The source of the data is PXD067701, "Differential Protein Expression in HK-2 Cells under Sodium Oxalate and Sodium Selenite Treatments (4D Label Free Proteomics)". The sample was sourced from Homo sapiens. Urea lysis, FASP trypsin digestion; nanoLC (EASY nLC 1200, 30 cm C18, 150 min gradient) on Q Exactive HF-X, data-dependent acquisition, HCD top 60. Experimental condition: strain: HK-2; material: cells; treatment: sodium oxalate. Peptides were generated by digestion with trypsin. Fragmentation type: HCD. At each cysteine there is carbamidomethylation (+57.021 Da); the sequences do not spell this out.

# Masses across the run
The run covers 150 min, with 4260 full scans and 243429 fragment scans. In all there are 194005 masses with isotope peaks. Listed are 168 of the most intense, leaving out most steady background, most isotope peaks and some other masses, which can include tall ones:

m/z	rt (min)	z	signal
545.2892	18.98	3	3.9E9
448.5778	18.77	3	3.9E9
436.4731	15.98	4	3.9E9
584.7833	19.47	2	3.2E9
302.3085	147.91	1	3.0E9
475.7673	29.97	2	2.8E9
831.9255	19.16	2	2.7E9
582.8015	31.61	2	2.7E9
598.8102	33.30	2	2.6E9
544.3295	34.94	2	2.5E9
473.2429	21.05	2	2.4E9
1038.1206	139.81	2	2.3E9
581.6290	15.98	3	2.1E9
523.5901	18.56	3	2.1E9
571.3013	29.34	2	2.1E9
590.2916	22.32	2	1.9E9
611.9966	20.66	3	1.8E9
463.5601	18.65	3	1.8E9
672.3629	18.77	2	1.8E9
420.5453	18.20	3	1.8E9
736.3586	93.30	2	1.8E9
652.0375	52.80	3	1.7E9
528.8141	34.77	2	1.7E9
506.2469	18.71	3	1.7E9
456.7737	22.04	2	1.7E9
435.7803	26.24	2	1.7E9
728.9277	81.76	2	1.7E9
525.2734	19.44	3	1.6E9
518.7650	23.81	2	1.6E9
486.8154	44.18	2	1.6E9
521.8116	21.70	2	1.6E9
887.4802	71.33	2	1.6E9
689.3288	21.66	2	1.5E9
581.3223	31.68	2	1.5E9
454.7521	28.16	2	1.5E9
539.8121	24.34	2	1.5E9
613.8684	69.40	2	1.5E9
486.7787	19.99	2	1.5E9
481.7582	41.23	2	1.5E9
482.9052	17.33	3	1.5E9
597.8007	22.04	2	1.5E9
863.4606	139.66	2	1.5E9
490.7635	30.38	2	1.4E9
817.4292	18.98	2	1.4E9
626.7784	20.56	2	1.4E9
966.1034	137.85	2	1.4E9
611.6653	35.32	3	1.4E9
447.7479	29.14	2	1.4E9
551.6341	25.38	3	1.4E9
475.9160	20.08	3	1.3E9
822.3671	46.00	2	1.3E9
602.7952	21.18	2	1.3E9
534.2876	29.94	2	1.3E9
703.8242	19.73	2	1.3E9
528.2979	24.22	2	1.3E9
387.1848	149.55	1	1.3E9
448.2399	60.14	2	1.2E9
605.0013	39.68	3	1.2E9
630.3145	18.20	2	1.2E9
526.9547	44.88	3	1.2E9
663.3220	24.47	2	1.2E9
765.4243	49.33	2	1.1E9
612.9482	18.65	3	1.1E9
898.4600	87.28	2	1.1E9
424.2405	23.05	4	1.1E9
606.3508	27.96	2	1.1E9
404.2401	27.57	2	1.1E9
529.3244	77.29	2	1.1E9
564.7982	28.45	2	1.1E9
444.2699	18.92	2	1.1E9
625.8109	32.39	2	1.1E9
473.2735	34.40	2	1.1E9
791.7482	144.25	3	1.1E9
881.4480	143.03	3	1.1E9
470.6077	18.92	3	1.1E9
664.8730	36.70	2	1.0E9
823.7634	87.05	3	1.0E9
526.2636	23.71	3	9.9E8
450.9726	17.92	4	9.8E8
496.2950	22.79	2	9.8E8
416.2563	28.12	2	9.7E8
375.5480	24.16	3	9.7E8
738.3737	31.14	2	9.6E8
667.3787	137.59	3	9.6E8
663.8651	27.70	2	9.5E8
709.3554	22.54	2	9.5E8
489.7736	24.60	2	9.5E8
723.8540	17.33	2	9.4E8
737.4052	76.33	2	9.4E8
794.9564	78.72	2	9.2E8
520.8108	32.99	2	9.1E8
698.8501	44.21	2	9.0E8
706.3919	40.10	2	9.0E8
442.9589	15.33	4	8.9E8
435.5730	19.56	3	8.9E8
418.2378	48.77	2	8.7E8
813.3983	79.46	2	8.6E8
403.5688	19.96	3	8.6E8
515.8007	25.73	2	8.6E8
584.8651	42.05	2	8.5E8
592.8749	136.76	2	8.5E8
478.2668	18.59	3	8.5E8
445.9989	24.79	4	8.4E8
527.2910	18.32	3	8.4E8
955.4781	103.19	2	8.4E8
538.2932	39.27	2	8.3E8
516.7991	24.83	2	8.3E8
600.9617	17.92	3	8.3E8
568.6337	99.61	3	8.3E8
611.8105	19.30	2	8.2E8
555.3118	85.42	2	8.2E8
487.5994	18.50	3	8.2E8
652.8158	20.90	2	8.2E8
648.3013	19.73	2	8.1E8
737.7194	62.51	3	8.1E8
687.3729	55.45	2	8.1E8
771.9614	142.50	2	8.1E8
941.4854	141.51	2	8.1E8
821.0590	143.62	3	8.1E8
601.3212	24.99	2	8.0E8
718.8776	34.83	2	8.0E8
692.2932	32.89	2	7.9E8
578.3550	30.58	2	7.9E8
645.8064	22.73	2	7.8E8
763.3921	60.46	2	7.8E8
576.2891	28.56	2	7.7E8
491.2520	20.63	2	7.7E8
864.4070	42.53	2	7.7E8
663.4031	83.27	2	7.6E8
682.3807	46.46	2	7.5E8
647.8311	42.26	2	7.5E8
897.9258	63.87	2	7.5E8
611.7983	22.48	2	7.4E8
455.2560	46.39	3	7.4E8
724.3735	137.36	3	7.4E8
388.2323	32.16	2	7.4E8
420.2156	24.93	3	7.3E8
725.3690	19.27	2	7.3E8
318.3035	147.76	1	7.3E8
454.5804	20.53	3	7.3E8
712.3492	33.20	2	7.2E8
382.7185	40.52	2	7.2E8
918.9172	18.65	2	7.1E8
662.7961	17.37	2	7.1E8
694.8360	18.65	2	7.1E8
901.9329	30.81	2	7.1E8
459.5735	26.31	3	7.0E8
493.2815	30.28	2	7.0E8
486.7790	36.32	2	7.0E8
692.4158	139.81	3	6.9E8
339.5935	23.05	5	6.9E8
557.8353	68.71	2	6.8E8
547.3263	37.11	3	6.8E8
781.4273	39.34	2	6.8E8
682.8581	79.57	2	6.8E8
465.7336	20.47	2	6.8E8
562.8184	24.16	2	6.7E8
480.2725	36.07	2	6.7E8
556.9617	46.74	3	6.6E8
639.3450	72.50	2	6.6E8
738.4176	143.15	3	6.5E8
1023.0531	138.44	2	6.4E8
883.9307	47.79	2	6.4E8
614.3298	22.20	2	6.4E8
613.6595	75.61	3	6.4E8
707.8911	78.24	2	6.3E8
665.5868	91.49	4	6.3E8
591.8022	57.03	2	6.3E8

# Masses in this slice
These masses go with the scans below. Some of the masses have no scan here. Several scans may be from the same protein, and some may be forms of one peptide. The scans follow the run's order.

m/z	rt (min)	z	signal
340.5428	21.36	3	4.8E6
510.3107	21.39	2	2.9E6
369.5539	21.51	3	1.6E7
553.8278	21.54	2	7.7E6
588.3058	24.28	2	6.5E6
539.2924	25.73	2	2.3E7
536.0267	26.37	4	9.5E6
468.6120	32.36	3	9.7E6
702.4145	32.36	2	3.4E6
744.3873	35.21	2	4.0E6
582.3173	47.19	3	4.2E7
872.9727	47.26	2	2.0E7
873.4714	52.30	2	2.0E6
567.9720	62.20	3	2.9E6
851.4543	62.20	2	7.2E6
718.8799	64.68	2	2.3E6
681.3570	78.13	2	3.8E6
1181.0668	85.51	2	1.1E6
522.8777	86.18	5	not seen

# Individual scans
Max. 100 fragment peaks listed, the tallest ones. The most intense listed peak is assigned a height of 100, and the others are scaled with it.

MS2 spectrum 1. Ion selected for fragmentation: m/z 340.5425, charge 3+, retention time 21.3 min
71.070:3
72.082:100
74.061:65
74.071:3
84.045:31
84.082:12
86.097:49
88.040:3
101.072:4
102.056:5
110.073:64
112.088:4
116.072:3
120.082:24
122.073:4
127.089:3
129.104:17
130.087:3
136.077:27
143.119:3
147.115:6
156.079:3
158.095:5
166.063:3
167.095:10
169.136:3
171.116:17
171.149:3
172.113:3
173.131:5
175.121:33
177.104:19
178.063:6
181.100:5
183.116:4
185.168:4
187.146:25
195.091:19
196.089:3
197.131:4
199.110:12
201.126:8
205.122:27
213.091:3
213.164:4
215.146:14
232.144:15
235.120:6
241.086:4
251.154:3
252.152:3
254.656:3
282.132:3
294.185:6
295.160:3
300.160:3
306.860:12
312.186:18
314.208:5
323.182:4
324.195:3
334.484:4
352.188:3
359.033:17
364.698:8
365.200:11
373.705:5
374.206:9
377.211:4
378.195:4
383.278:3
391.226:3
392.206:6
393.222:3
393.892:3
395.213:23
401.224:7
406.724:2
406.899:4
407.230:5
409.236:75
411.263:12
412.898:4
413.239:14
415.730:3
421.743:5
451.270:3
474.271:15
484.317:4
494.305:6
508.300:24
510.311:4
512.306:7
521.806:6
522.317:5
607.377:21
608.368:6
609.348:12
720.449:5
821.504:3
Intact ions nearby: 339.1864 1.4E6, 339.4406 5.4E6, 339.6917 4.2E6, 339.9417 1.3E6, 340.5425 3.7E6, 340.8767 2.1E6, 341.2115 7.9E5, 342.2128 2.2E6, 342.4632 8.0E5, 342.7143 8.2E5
Assignments:
72.082  immonium V
74.061  a1
86.097  immonium L/I
110.073  immonium H
112.088  immonium R-NH3
158.095  y1-NH3
169.136  internal VP-CO
171.116  a2
175.121  y1
181.100  b2-H2O
185.168  internal LV-CO
197.131  internal VP
199.110  b2
205.122  y3++
213.164  internal LV
235.120  internal PH
254.656  y4++
295.160  y2-NH3
300.160  b3
306.860  y8+++
312.186  y2
314.208  internal TLV
391.226  y3-H2O
392.206  y3-NH3
409.236  y3
411.263  y7++
413.239  b4
451.270  y8-NH3++
484.317  a5
494.305  b5-H2O
508.300  y4
510.311  precursor++
512.306  b5
607.377  y5
720.449  y6
821.504  y7
Assignment: TPTLVVPHR
Confidence: 99%
Protein: Nucleoprotein TPR (TPR, P12270)

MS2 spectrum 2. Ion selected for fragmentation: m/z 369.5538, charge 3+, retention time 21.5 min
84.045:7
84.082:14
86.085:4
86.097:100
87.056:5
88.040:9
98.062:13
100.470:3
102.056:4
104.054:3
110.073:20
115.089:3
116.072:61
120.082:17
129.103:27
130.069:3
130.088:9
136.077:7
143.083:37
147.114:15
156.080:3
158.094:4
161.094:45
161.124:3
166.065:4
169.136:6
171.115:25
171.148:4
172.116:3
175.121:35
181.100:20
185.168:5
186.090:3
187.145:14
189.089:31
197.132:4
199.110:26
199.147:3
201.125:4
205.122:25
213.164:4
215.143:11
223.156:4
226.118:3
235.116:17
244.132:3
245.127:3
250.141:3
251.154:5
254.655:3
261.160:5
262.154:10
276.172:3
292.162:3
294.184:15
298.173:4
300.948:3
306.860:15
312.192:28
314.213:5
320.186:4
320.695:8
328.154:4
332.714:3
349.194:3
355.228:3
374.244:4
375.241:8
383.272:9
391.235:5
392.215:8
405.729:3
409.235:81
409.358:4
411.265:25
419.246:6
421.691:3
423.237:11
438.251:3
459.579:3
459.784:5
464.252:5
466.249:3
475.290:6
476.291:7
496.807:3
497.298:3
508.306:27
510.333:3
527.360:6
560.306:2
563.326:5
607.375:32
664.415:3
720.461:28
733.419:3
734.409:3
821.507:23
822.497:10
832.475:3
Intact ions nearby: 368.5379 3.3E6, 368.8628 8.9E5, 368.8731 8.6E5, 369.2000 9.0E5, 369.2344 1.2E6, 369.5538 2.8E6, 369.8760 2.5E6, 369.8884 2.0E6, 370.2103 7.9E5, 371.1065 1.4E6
Compared with scan 1, the neutral mass is about 87.03 Da heavier. Recurring here: that scan's y3, y3++, y4, y4++, y5, y6, y7 and y8+++.
Assignments:
86.097  immonium L/I
110.073  immonium H
158.094  y1-NH3
161.094  a2
175.121  y1
189.089  b2
205.122  y3++
254.655  y4++
306.860  y8+++
314.213  internal TLV
409.235  y3
411.265  internal PTLV
459.784  y8++
508.306  y4
510.333  internal PTLVV
607.375  y5
720.461  y6
821.507  y7
Assignment: STPTLVVPHR
Confidence: 99%
Protein: Nucleoprotein TPR (TPR, P12270)

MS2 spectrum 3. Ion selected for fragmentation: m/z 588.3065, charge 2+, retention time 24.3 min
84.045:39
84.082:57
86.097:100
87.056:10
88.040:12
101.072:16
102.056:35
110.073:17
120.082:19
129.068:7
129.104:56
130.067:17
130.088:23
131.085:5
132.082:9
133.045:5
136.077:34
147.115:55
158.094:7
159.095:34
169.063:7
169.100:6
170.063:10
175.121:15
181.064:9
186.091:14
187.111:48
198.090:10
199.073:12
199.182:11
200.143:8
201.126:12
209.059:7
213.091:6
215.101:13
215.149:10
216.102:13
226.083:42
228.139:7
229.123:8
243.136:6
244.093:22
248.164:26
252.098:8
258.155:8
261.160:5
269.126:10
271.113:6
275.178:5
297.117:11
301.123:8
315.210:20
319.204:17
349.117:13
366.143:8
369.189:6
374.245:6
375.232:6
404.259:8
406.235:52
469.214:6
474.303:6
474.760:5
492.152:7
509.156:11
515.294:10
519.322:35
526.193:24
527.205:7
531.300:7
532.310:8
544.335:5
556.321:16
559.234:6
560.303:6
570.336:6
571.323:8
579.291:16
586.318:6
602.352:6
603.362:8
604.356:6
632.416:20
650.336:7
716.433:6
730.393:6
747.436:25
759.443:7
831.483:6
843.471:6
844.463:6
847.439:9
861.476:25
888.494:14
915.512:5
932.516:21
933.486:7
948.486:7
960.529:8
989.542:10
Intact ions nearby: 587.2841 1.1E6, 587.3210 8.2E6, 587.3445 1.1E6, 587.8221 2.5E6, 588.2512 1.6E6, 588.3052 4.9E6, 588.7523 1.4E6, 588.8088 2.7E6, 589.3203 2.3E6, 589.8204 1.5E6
Assignments:
84.045  immonium E-H2O
84.082  immonium K-NH3
86.097  immonium L/I
87.056  immonium N
88.040  immonium D
102.056  a1
129.104  y1-H2O
130.088  y1-NH3
147.115  y1
216.102  a2
226.083  b2-H2O
244.093  b2
248.164  y2
319.204  y3
406.235  y4
519.322  y5
526.193  b5-H2O
579.291  precursor-H2O++
632.416  y6
747.436  y7
843.471  y8-H2O
844.463  y8-NH3
861.476  y8
932.516  y9
Assignment: ENANDLLSATK
Confidence: 99%
Protein: Nucleoprotein TPR (TPR, P12270)

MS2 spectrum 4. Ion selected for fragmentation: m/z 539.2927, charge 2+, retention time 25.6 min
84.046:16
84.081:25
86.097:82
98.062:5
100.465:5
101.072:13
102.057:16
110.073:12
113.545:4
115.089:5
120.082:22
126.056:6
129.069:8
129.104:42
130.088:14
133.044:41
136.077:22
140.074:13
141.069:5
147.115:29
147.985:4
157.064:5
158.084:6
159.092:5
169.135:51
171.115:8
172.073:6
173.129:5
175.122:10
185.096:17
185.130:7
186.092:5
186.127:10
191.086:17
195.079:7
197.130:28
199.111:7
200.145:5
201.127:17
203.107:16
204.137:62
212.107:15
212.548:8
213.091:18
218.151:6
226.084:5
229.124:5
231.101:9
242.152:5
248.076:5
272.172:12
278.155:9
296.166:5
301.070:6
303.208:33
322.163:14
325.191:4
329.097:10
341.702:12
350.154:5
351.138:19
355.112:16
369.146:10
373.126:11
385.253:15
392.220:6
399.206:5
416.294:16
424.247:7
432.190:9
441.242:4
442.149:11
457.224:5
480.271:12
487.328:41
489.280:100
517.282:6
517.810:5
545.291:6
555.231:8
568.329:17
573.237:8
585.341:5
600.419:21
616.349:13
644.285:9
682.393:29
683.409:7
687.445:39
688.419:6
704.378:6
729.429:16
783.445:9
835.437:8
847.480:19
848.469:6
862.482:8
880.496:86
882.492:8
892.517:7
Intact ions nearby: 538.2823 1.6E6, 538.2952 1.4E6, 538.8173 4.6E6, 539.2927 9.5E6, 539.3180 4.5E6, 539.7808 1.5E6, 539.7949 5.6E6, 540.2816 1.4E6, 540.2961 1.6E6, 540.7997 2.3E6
Assignments:
84.046  immonium E-H2O
84.081  immonium K-NH3
86.097  immonium L/I
102.057  a1
129.104  y1-H2O
130.088  y1-NH3
133.044  immonium C(cam)
147.115  y1
186.127  y2-H2O
203.107  a2
204.137  y2
213.091  b2-H2O
231.101  b2
303.208  y3
373.126  b3-H2O
385.253  internal SIAL
416.294  y4
424.247  y8++
487.328  y5
573.237  b5-H2O
600.419  y6
644.285  b6-H2O
687.445  y7
847.480  y8
Assignment: ETCSIALVGK
Confidence: 99%
Protein: CTP synthase 1 (CTPS1, P17812)

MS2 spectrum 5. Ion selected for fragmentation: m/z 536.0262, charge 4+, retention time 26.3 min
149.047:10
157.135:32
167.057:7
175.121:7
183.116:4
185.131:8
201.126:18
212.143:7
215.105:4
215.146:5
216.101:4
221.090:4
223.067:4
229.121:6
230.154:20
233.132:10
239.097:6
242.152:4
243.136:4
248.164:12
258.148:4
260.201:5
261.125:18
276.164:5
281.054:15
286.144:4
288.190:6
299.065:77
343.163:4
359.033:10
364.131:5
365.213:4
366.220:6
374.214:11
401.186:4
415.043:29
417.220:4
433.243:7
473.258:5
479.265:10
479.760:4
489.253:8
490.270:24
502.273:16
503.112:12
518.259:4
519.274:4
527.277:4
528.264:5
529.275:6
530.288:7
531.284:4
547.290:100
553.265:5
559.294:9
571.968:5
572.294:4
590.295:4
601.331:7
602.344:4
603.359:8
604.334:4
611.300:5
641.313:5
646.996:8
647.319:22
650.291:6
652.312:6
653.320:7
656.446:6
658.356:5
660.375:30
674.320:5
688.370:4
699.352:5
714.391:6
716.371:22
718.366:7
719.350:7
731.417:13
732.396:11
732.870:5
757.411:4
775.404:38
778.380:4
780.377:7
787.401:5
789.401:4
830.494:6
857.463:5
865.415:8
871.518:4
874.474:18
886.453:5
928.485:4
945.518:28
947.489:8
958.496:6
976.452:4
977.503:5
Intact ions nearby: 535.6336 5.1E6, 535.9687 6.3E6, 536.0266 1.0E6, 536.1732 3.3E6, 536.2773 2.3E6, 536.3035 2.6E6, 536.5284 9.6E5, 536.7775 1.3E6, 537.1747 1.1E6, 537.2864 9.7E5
Assignments:
157.135  a2
185.131  b2
258.148  y2-H2O
276.164  y2
571.968  y14+++
611.300  y10++
650.291  y5
778.380  y6
865.415  y7
976.452  y8-NH3
Assignment: AIQDHLLEVEQSKDQMEK
Confidence: 90%
Protein: Nucleoprotein TPR (TPR, P12270)
Likely also present: TKPYIQVDIGGGQTK, charge 3, m/z 535.63; its peaks: b2 230.154, y2 248.164, y4 433.243, b4 490.270, y6 547.290, b5 603.359, y7 660.375, b6 731.417, y8 775.404, y9 874.474, b8 945.518

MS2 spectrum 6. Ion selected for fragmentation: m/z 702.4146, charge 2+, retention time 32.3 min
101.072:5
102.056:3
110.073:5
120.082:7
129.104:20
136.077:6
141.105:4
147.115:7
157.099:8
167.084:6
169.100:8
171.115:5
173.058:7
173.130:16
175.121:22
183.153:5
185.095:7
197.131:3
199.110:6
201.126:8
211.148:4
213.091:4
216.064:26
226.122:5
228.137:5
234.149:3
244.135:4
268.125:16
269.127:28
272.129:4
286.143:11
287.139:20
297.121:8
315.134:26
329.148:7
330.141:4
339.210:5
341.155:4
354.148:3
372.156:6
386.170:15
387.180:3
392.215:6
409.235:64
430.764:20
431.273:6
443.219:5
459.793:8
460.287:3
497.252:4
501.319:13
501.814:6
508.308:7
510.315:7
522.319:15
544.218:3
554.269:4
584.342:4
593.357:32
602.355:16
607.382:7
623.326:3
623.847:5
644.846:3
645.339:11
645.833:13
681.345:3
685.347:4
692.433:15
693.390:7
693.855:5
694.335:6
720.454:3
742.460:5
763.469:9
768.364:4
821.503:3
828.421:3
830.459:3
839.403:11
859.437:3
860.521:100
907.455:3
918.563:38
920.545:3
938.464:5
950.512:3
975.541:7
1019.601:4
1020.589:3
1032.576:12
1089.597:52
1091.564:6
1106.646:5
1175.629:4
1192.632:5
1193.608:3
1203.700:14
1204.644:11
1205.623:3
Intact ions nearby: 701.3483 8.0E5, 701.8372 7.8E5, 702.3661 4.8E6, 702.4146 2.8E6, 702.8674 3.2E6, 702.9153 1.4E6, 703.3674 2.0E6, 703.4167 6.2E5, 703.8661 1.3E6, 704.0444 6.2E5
Compared with scan 2, the neutral mass is about 297.18 Da heavier. Shared peaks include scan 2's y1, y3, y4, y5, y6 and y7.
Assignments:
110.073  immonium H
173.130  a2
175.121  y1
201.126  b2
286.143  internal PST
409.235  y3
508.308  y4
510.315  y9++
602.355  y11++
607.382  y5
720.454  y6
821.503  y7
918.563  y8
1106.646  y10
1203.700  y11
Assignment: TVPSTPTLVVPHR
Confidence: 99%
Protein: Nucleoprotein TPR (TPR, P12270)

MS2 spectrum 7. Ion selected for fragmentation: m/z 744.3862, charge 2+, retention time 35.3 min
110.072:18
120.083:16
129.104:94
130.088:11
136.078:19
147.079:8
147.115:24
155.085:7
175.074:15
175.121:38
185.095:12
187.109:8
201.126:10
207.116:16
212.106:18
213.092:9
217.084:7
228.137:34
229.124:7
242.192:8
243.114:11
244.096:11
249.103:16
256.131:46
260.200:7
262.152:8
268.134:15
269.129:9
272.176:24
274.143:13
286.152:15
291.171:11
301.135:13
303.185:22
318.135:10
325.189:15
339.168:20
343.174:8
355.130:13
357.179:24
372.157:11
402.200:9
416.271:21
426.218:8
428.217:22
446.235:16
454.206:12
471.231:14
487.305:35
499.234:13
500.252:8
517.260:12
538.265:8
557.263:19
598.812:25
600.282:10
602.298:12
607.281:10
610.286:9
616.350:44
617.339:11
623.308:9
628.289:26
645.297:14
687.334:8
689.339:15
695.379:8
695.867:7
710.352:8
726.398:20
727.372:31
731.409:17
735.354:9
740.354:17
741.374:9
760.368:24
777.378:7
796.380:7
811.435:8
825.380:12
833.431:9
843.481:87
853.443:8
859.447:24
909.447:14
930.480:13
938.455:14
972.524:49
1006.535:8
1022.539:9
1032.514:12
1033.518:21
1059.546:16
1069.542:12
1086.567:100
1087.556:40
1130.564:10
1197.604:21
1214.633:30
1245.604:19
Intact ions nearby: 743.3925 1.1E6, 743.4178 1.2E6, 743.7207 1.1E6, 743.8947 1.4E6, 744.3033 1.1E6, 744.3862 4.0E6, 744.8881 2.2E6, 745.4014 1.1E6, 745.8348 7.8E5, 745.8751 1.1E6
Assignments:
147.079  a2
175.074  b2
175.121  y1
256.131  b3-H2O
274.143  b3
286.152  y2-NH3
303.185  y2
339.168  internal EVQ-H2O
357.179  internal EVQ
372.157  internal QNE
402.200  b4
416.271  y3
428.217  internal VQEA
487.305  y4
598.812  y10-H2O++
616.350  y5
645.297  b6
726.398  y6-H2O
843.481  y7
972.524  y8
1069.542  y9-NH3
1086.567  y9
1197.604  y10-NH3
1214.633  y10
Assignment: SSVQNEVQEALQR
Confidence: 99%
Protein: Nucleoprotein TPR (TPR, P12270)

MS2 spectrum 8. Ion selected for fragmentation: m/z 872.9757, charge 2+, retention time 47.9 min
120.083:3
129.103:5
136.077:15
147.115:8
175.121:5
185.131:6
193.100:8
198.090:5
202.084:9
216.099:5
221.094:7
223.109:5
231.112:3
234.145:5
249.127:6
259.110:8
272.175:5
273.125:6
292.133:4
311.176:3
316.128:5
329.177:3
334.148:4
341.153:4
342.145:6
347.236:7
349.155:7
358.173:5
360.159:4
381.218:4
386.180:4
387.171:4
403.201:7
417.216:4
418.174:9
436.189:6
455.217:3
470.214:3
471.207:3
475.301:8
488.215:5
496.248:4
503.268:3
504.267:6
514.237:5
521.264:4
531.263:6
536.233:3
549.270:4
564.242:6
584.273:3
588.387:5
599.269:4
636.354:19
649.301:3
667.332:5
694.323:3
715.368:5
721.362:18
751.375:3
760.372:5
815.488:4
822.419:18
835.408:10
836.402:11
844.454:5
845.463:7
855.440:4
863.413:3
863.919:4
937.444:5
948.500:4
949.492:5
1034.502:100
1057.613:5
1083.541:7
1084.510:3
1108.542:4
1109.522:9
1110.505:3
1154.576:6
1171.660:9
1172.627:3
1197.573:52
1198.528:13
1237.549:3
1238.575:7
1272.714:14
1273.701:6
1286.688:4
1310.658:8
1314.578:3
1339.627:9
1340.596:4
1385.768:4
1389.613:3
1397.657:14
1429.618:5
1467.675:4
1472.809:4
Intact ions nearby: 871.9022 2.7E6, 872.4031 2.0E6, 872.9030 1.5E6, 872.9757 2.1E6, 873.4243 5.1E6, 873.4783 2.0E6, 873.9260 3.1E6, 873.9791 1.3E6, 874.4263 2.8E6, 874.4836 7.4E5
Assignments:
129.103  y1-H2O
147.115  y1
202.084  b2
273.125  b3
342.145  b4-H2O
347.236  y3
360.159  b4
455.217  b5-H2O
475.301  y4
588.387  y5
815.488  y7
1057.613  y9
1171.660  y10
1272.714  y11
1385.768  y12
1472.809  y13
Assignment: SNASLTNNQNLIQSLK
Confidence: 90%
Protein: Nucleoprotein TPR (TPR, P12270)

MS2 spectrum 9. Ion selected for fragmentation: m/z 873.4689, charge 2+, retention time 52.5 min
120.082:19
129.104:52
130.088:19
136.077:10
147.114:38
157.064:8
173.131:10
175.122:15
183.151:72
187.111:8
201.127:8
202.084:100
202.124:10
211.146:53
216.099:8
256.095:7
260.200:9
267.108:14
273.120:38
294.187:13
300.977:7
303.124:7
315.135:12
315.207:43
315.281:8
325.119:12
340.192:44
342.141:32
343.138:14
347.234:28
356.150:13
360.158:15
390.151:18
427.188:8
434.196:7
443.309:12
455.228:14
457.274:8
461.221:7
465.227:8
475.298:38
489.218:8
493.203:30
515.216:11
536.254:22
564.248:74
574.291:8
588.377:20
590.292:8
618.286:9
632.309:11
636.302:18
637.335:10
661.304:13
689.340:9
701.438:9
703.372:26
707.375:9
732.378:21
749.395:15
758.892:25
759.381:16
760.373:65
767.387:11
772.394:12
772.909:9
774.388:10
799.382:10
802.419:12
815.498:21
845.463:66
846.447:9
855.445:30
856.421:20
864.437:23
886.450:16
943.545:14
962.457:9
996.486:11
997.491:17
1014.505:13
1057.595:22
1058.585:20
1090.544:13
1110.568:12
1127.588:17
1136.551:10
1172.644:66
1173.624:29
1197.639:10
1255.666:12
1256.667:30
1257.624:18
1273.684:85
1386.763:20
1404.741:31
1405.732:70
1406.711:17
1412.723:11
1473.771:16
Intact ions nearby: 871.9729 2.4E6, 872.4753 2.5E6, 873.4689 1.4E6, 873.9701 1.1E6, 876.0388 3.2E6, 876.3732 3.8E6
Compared with scan 8, this peptide measures about 0.99 Da heavier. Recurring here: that scan's b2, b3, b4, y1, y3, y4, y5 and y7. Moved by the same mass: that scan's y9 to 1058.585, y10 to 1172.644, y11 to 1273.684, y12 to 1386.763, y13 to 1473.771.
Assignments:
129.104  y1-H2O
130.088  y1-NH3
147.114  y1
202.084  b2
256.095  b3-NH3
260.200  y2
273.120  b3
342.141  b4-H2O
347.234  y3
360.158  b4
455.228  b5-H2O
457.274  y4-H2O
475.298  y4
574.291  b6
588.377  y5
637.335  y11++
772.909  y14++
815.498  y7
864.437  precursor-H2O++
943.545  y8
1058.585  y9
1172.644  y10
1255.666  y11-H2O
1256.667  y11-NH3
1273.684  y11
1386.763  y12
1473.771  y13
Assignment: SNASLTNN(+0.98)QNLIQSLK
Confidence: 55%
Alternatives: SNASLTN(+0.98)NQNLIQSLK 25%; SNASLTNNQ(+0.98)NLIQSLK 15%
The peaks do not settle the modification site.
Protein: Nucleoprotein TPR (TPR, P12270)

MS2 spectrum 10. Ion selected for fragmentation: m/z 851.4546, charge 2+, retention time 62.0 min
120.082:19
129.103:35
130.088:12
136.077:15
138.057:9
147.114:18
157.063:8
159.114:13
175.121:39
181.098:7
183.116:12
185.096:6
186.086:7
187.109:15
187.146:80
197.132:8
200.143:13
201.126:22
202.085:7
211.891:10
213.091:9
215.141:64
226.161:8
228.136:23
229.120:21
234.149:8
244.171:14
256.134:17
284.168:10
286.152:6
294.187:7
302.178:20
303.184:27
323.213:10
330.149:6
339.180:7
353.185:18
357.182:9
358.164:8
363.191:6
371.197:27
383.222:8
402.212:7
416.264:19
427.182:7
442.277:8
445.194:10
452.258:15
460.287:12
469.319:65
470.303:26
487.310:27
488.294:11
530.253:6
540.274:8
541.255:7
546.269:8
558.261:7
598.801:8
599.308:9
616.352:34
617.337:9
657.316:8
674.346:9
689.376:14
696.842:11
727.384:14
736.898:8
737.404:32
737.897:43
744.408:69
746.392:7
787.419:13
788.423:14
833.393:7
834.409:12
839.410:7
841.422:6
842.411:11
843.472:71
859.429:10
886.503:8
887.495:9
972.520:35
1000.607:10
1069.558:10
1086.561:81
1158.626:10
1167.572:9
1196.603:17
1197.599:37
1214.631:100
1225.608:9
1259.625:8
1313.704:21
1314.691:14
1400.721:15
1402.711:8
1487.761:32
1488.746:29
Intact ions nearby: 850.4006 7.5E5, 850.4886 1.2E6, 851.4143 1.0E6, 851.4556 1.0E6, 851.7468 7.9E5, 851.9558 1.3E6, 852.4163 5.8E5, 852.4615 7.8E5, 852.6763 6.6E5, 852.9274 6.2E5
Against scan 7, this peptide measures about 214.14 Da heavier. Recurring here: scan 7's y1, y2, y3, y4, y5, y7, y8 and y10. Shifted by that mass: that scan's b6 to 859.429 (b8 here).
Assignments:
159.114  internal SV-CO
175.121  y1
183.116  internal LS-H2O
187.109  internal SV
187.146  a2
197.132  b2-H2O
200.143  internal VQ-CO
201.126  internal LS
215.141  b2
228.136  internal VQ
229.120  internal EV
284.168  b3-H2O
286.152  y2-NH3
302.178  b3
303.184  y2
357.182  internal EVQ
371.197  b4-H2O
416.264  y3
487.310  y4
598.801  y10-H2O++
599.308  b6-NH3
616.352  y5
727.384  y6-NH3
744.408  y6
841.422  b8-H2O
842.411  b8-NH3
843.472  y7
859.429  b8
972.520  y8
1069.558  y9-NH3
1086.561  b10
1196.603  y10-H2O
1197.599  y10-NH3
1214.631  y10
1313.704  y11
1400.721  y12
1487.761  y13
Assignment: TLSSVQNEVQEALQR
Confidence: 99%
Protein: Nucleoprotein TPR (TPR, P12270)

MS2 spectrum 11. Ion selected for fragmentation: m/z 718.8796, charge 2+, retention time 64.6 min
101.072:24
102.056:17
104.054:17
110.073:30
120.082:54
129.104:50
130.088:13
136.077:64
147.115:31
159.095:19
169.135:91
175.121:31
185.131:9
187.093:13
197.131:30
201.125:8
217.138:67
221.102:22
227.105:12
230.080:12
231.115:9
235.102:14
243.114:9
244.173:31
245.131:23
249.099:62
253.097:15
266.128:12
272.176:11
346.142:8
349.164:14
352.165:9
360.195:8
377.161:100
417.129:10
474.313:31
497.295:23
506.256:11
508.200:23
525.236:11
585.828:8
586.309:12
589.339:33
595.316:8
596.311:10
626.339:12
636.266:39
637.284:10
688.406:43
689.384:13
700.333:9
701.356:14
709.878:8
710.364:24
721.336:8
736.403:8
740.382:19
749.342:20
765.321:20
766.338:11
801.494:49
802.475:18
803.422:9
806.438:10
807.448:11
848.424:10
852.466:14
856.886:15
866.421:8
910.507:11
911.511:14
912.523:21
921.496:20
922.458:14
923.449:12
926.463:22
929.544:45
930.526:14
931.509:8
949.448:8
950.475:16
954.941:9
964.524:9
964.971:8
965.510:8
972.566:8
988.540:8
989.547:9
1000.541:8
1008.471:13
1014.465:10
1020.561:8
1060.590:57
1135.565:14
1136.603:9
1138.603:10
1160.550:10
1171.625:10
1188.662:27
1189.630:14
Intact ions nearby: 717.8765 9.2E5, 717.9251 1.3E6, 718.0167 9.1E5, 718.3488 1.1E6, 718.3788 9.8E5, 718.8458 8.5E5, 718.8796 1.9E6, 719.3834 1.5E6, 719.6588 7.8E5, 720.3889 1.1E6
Assignments:
101.072  immonium Q
104.054  immonium M
110.073  immonium H
175.121  y1
221.102  a2
249.099  b2
349.164  a3
377.161  b3
474.313  y4
508.200  b4
585.828  y10-H2O++
586.309  y10-NH3++
589.339  y5
636.266  b5
688.406  y6
709.878  precursor-H2O++
710.364  precursor-NH3++
749.342  b6
801.494  y7
848.424  b7
912.523  y8-NH3
929.544  y8
1060.590  y9
1171.625  y10-NH3
1188.662  y10
Assignment: (-17.03)-QHQMQLVDSIVR
Confidence: 99%
Protein: Nucleoprotein TPR (TPR, P12270)

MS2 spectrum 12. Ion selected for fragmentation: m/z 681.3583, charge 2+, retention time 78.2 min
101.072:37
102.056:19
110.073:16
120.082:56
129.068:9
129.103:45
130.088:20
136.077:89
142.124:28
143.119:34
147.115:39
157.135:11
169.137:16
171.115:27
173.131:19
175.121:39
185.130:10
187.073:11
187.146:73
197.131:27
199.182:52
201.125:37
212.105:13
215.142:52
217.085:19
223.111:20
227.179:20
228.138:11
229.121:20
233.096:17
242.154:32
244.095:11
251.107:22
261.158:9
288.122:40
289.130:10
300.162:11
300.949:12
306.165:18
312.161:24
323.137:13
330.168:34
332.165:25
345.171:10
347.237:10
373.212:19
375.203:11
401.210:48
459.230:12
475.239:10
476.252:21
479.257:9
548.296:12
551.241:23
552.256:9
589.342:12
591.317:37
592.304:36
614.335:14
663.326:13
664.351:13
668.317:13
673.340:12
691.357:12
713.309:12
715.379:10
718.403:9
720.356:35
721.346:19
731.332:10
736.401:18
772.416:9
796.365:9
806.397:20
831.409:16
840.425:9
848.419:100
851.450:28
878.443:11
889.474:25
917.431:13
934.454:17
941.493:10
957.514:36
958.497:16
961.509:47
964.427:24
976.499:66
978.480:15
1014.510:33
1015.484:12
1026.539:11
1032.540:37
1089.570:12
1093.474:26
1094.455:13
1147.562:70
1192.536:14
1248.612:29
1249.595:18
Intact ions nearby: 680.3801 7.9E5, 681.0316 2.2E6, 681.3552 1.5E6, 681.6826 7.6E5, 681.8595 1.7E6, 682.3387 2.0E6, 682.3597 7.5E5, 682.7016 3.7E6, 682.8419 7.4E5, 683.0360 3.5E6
Assignments:
101.072  immonium Q
102.056  immonium E
175.121  y1
187.146  a2
197.131  b2-H2O
215.142  b2
288.122  internal TDA
289.130  y2-NH3
300.162  internal DAI
306.165  y2
312.161  b3-H2O
330.168  b3
373.212  a4
401.210  b4
591.317  y4
720.356  y5
848.419  y6
961.509  y7
1014.510  y8-H2O
1032.540  y8
1147.562  y9
1248.612  y10
Assignment: ITDAIQEWVMR
Confidence: 99%
Protein: CTP synthase 1 (CTPS1, P17812)

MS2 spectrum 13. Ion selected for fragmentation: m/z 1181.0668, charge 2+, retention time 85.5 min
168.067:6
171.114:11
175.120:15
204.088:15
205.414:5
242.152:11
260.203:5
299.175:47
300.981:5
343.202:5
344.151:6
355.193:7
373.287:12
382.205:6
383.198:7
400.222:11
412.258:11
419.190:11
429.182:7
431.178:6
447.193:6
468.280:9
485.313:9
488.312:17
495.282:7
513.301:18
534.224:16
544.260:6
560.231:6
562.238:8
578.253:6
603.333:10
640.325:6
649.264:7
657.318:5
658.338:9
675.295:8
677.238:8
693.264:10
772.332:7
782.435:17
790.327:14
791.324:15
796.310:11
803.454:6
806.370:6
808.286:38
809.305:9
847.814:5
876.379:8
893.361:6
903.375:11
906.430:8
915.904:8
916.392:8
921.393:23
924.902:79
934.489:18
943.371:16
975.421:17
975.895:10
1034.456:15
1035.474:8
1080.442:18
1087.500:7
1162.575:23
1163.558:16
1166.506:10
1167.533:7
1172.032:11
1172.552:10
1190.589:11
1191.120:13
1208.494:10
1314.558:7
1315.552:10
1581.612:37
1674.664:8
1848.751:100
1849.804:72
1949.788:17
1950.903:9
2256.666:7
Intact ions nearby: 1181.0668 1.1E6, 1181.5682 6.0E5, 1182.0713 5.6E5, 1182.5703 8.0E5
Assignments:
171.114  b2
175.120  y1
299.175  b3
412.258  b4
419.190  y3
485.313  a5
513.301  b5
534.224  y4
791.324  y13++
796.310  y6
876.379  y15++
915.904  y16-H2O++
916.392  y16-NH3++
924.902  y16++
943.371  y7
975.421  y17++
1080.442  y8
1087.500  y19-NH3++
1172.032  precursor-H2O++
1172.552  precursor-NH3++
1208.494  y9
1581.612  y13
Assignment: GLQLTPGIGGMQQHFFDDEDR
Confidence: 99%
Protein: Nucleoprotein TPR (TPR, P12270)

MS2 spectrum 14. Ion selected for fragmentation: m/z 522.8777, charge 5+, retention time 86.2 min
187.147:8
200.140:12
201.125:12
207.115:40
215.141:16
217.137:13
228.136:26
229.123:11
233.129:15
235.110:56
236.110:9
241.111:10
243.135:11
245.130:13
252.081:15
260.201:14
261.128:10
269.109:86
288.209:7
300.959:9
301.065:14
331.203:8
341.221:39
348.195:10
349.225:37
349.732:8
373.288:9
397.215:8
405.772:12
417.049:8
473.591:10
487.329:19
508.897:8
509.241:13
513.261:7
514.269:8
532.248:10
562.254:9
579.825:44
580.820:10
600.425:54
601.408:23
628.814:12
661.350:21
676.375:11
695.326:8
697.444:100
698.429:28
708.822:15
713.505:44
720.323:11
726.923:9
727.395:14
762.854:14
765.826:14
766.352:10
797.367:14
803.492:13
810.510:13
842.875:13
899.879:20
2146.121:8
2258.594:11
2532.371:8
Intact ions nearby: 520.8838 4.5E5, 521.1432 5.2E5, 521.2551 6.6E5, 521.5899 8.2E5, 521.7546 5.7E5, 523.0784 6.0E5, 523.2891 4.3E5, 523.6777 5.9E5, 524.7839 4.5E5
Assignments:
187.147  y3++
241.111  a2
260.201  y2
269.109  b2
341.221  internal LIN
373.288  y3
487.329  y4
508.897  b13+++
562.254  b14+++
600.425  y5
713.505  y6
762.854  b13++
842.875  b14++
899.879  b15++
Assignment: MHPDLSPHLHTEECNVLINLLK
Confidence: 90%
Protein: COX assembly mitochondrial protein 2 homolog (CMC2, Q9NRP2)

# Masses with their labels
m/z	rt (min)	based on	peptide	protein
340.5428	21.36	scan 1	TPTLVVPHR	TPR
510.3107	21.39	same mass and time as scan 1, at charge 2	TPTLVVPHR	TPR
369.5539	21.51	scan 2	STPTLVVPHR	TPR
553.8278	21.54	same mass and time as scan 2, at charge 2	STPTLVVPHR	TPR
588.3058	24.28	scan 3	ENANDLLSATK	TPR
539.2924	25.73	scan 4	ETCSIALVGK	CTPS1
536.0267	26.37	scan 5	AIQDHLLEVEQSKDQMEK	TPR
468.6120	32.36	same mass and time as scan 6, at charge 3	TVPSTPTLVVPHR	TPR
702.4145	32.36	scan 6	TVPSTPTLVVPHR	TPR
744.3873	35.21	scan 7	SSVQNEVQEALQR	TPR
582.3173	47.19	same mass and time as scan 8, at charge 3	SNASLTNNQNLIQSLK	TPR
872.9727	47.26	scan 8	SNASLTNNQNLIQSLK	TPR
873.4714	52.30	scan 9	SNASLTNN(+0.98)QNLIQSLK (site uncertain)	TPR
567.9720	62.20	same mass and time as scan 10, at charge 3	TLSSVQNEVQEALQR	TPR
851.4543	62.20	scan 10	TLSSVQNEVQEALQR	TPR
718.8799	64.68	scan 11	(-17.03)-QHQMQLVDSIVR	TPR
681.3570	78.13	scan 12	ITDAIQEWVMR	CTPS1
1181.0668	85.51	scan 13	GLQLTPGIGGMQQHFFDDEDR	TPR
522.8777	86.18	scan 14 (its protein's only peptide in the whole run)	MHPDLSPHLHTEECNVLINLLK	CMC2 (rests on one peptide)

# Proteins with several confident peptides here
- Scans 1, 2, 3, 5, 6, 7, 8, 9, 10, 11 and 13: 10 peptides of Nucleoprotein TPR (TPR, P12270). These scans cover residues 323-340, 354-364, 598-609, 1039-1053, 1385-1400 and 2112-2145 of its 2363 residues.
- Scans 4 and 12: 2 peptides of CTP synthase 1 (CTPS1, P17812). These scans cover residues 117-127 and 297-306 of its 591 residues.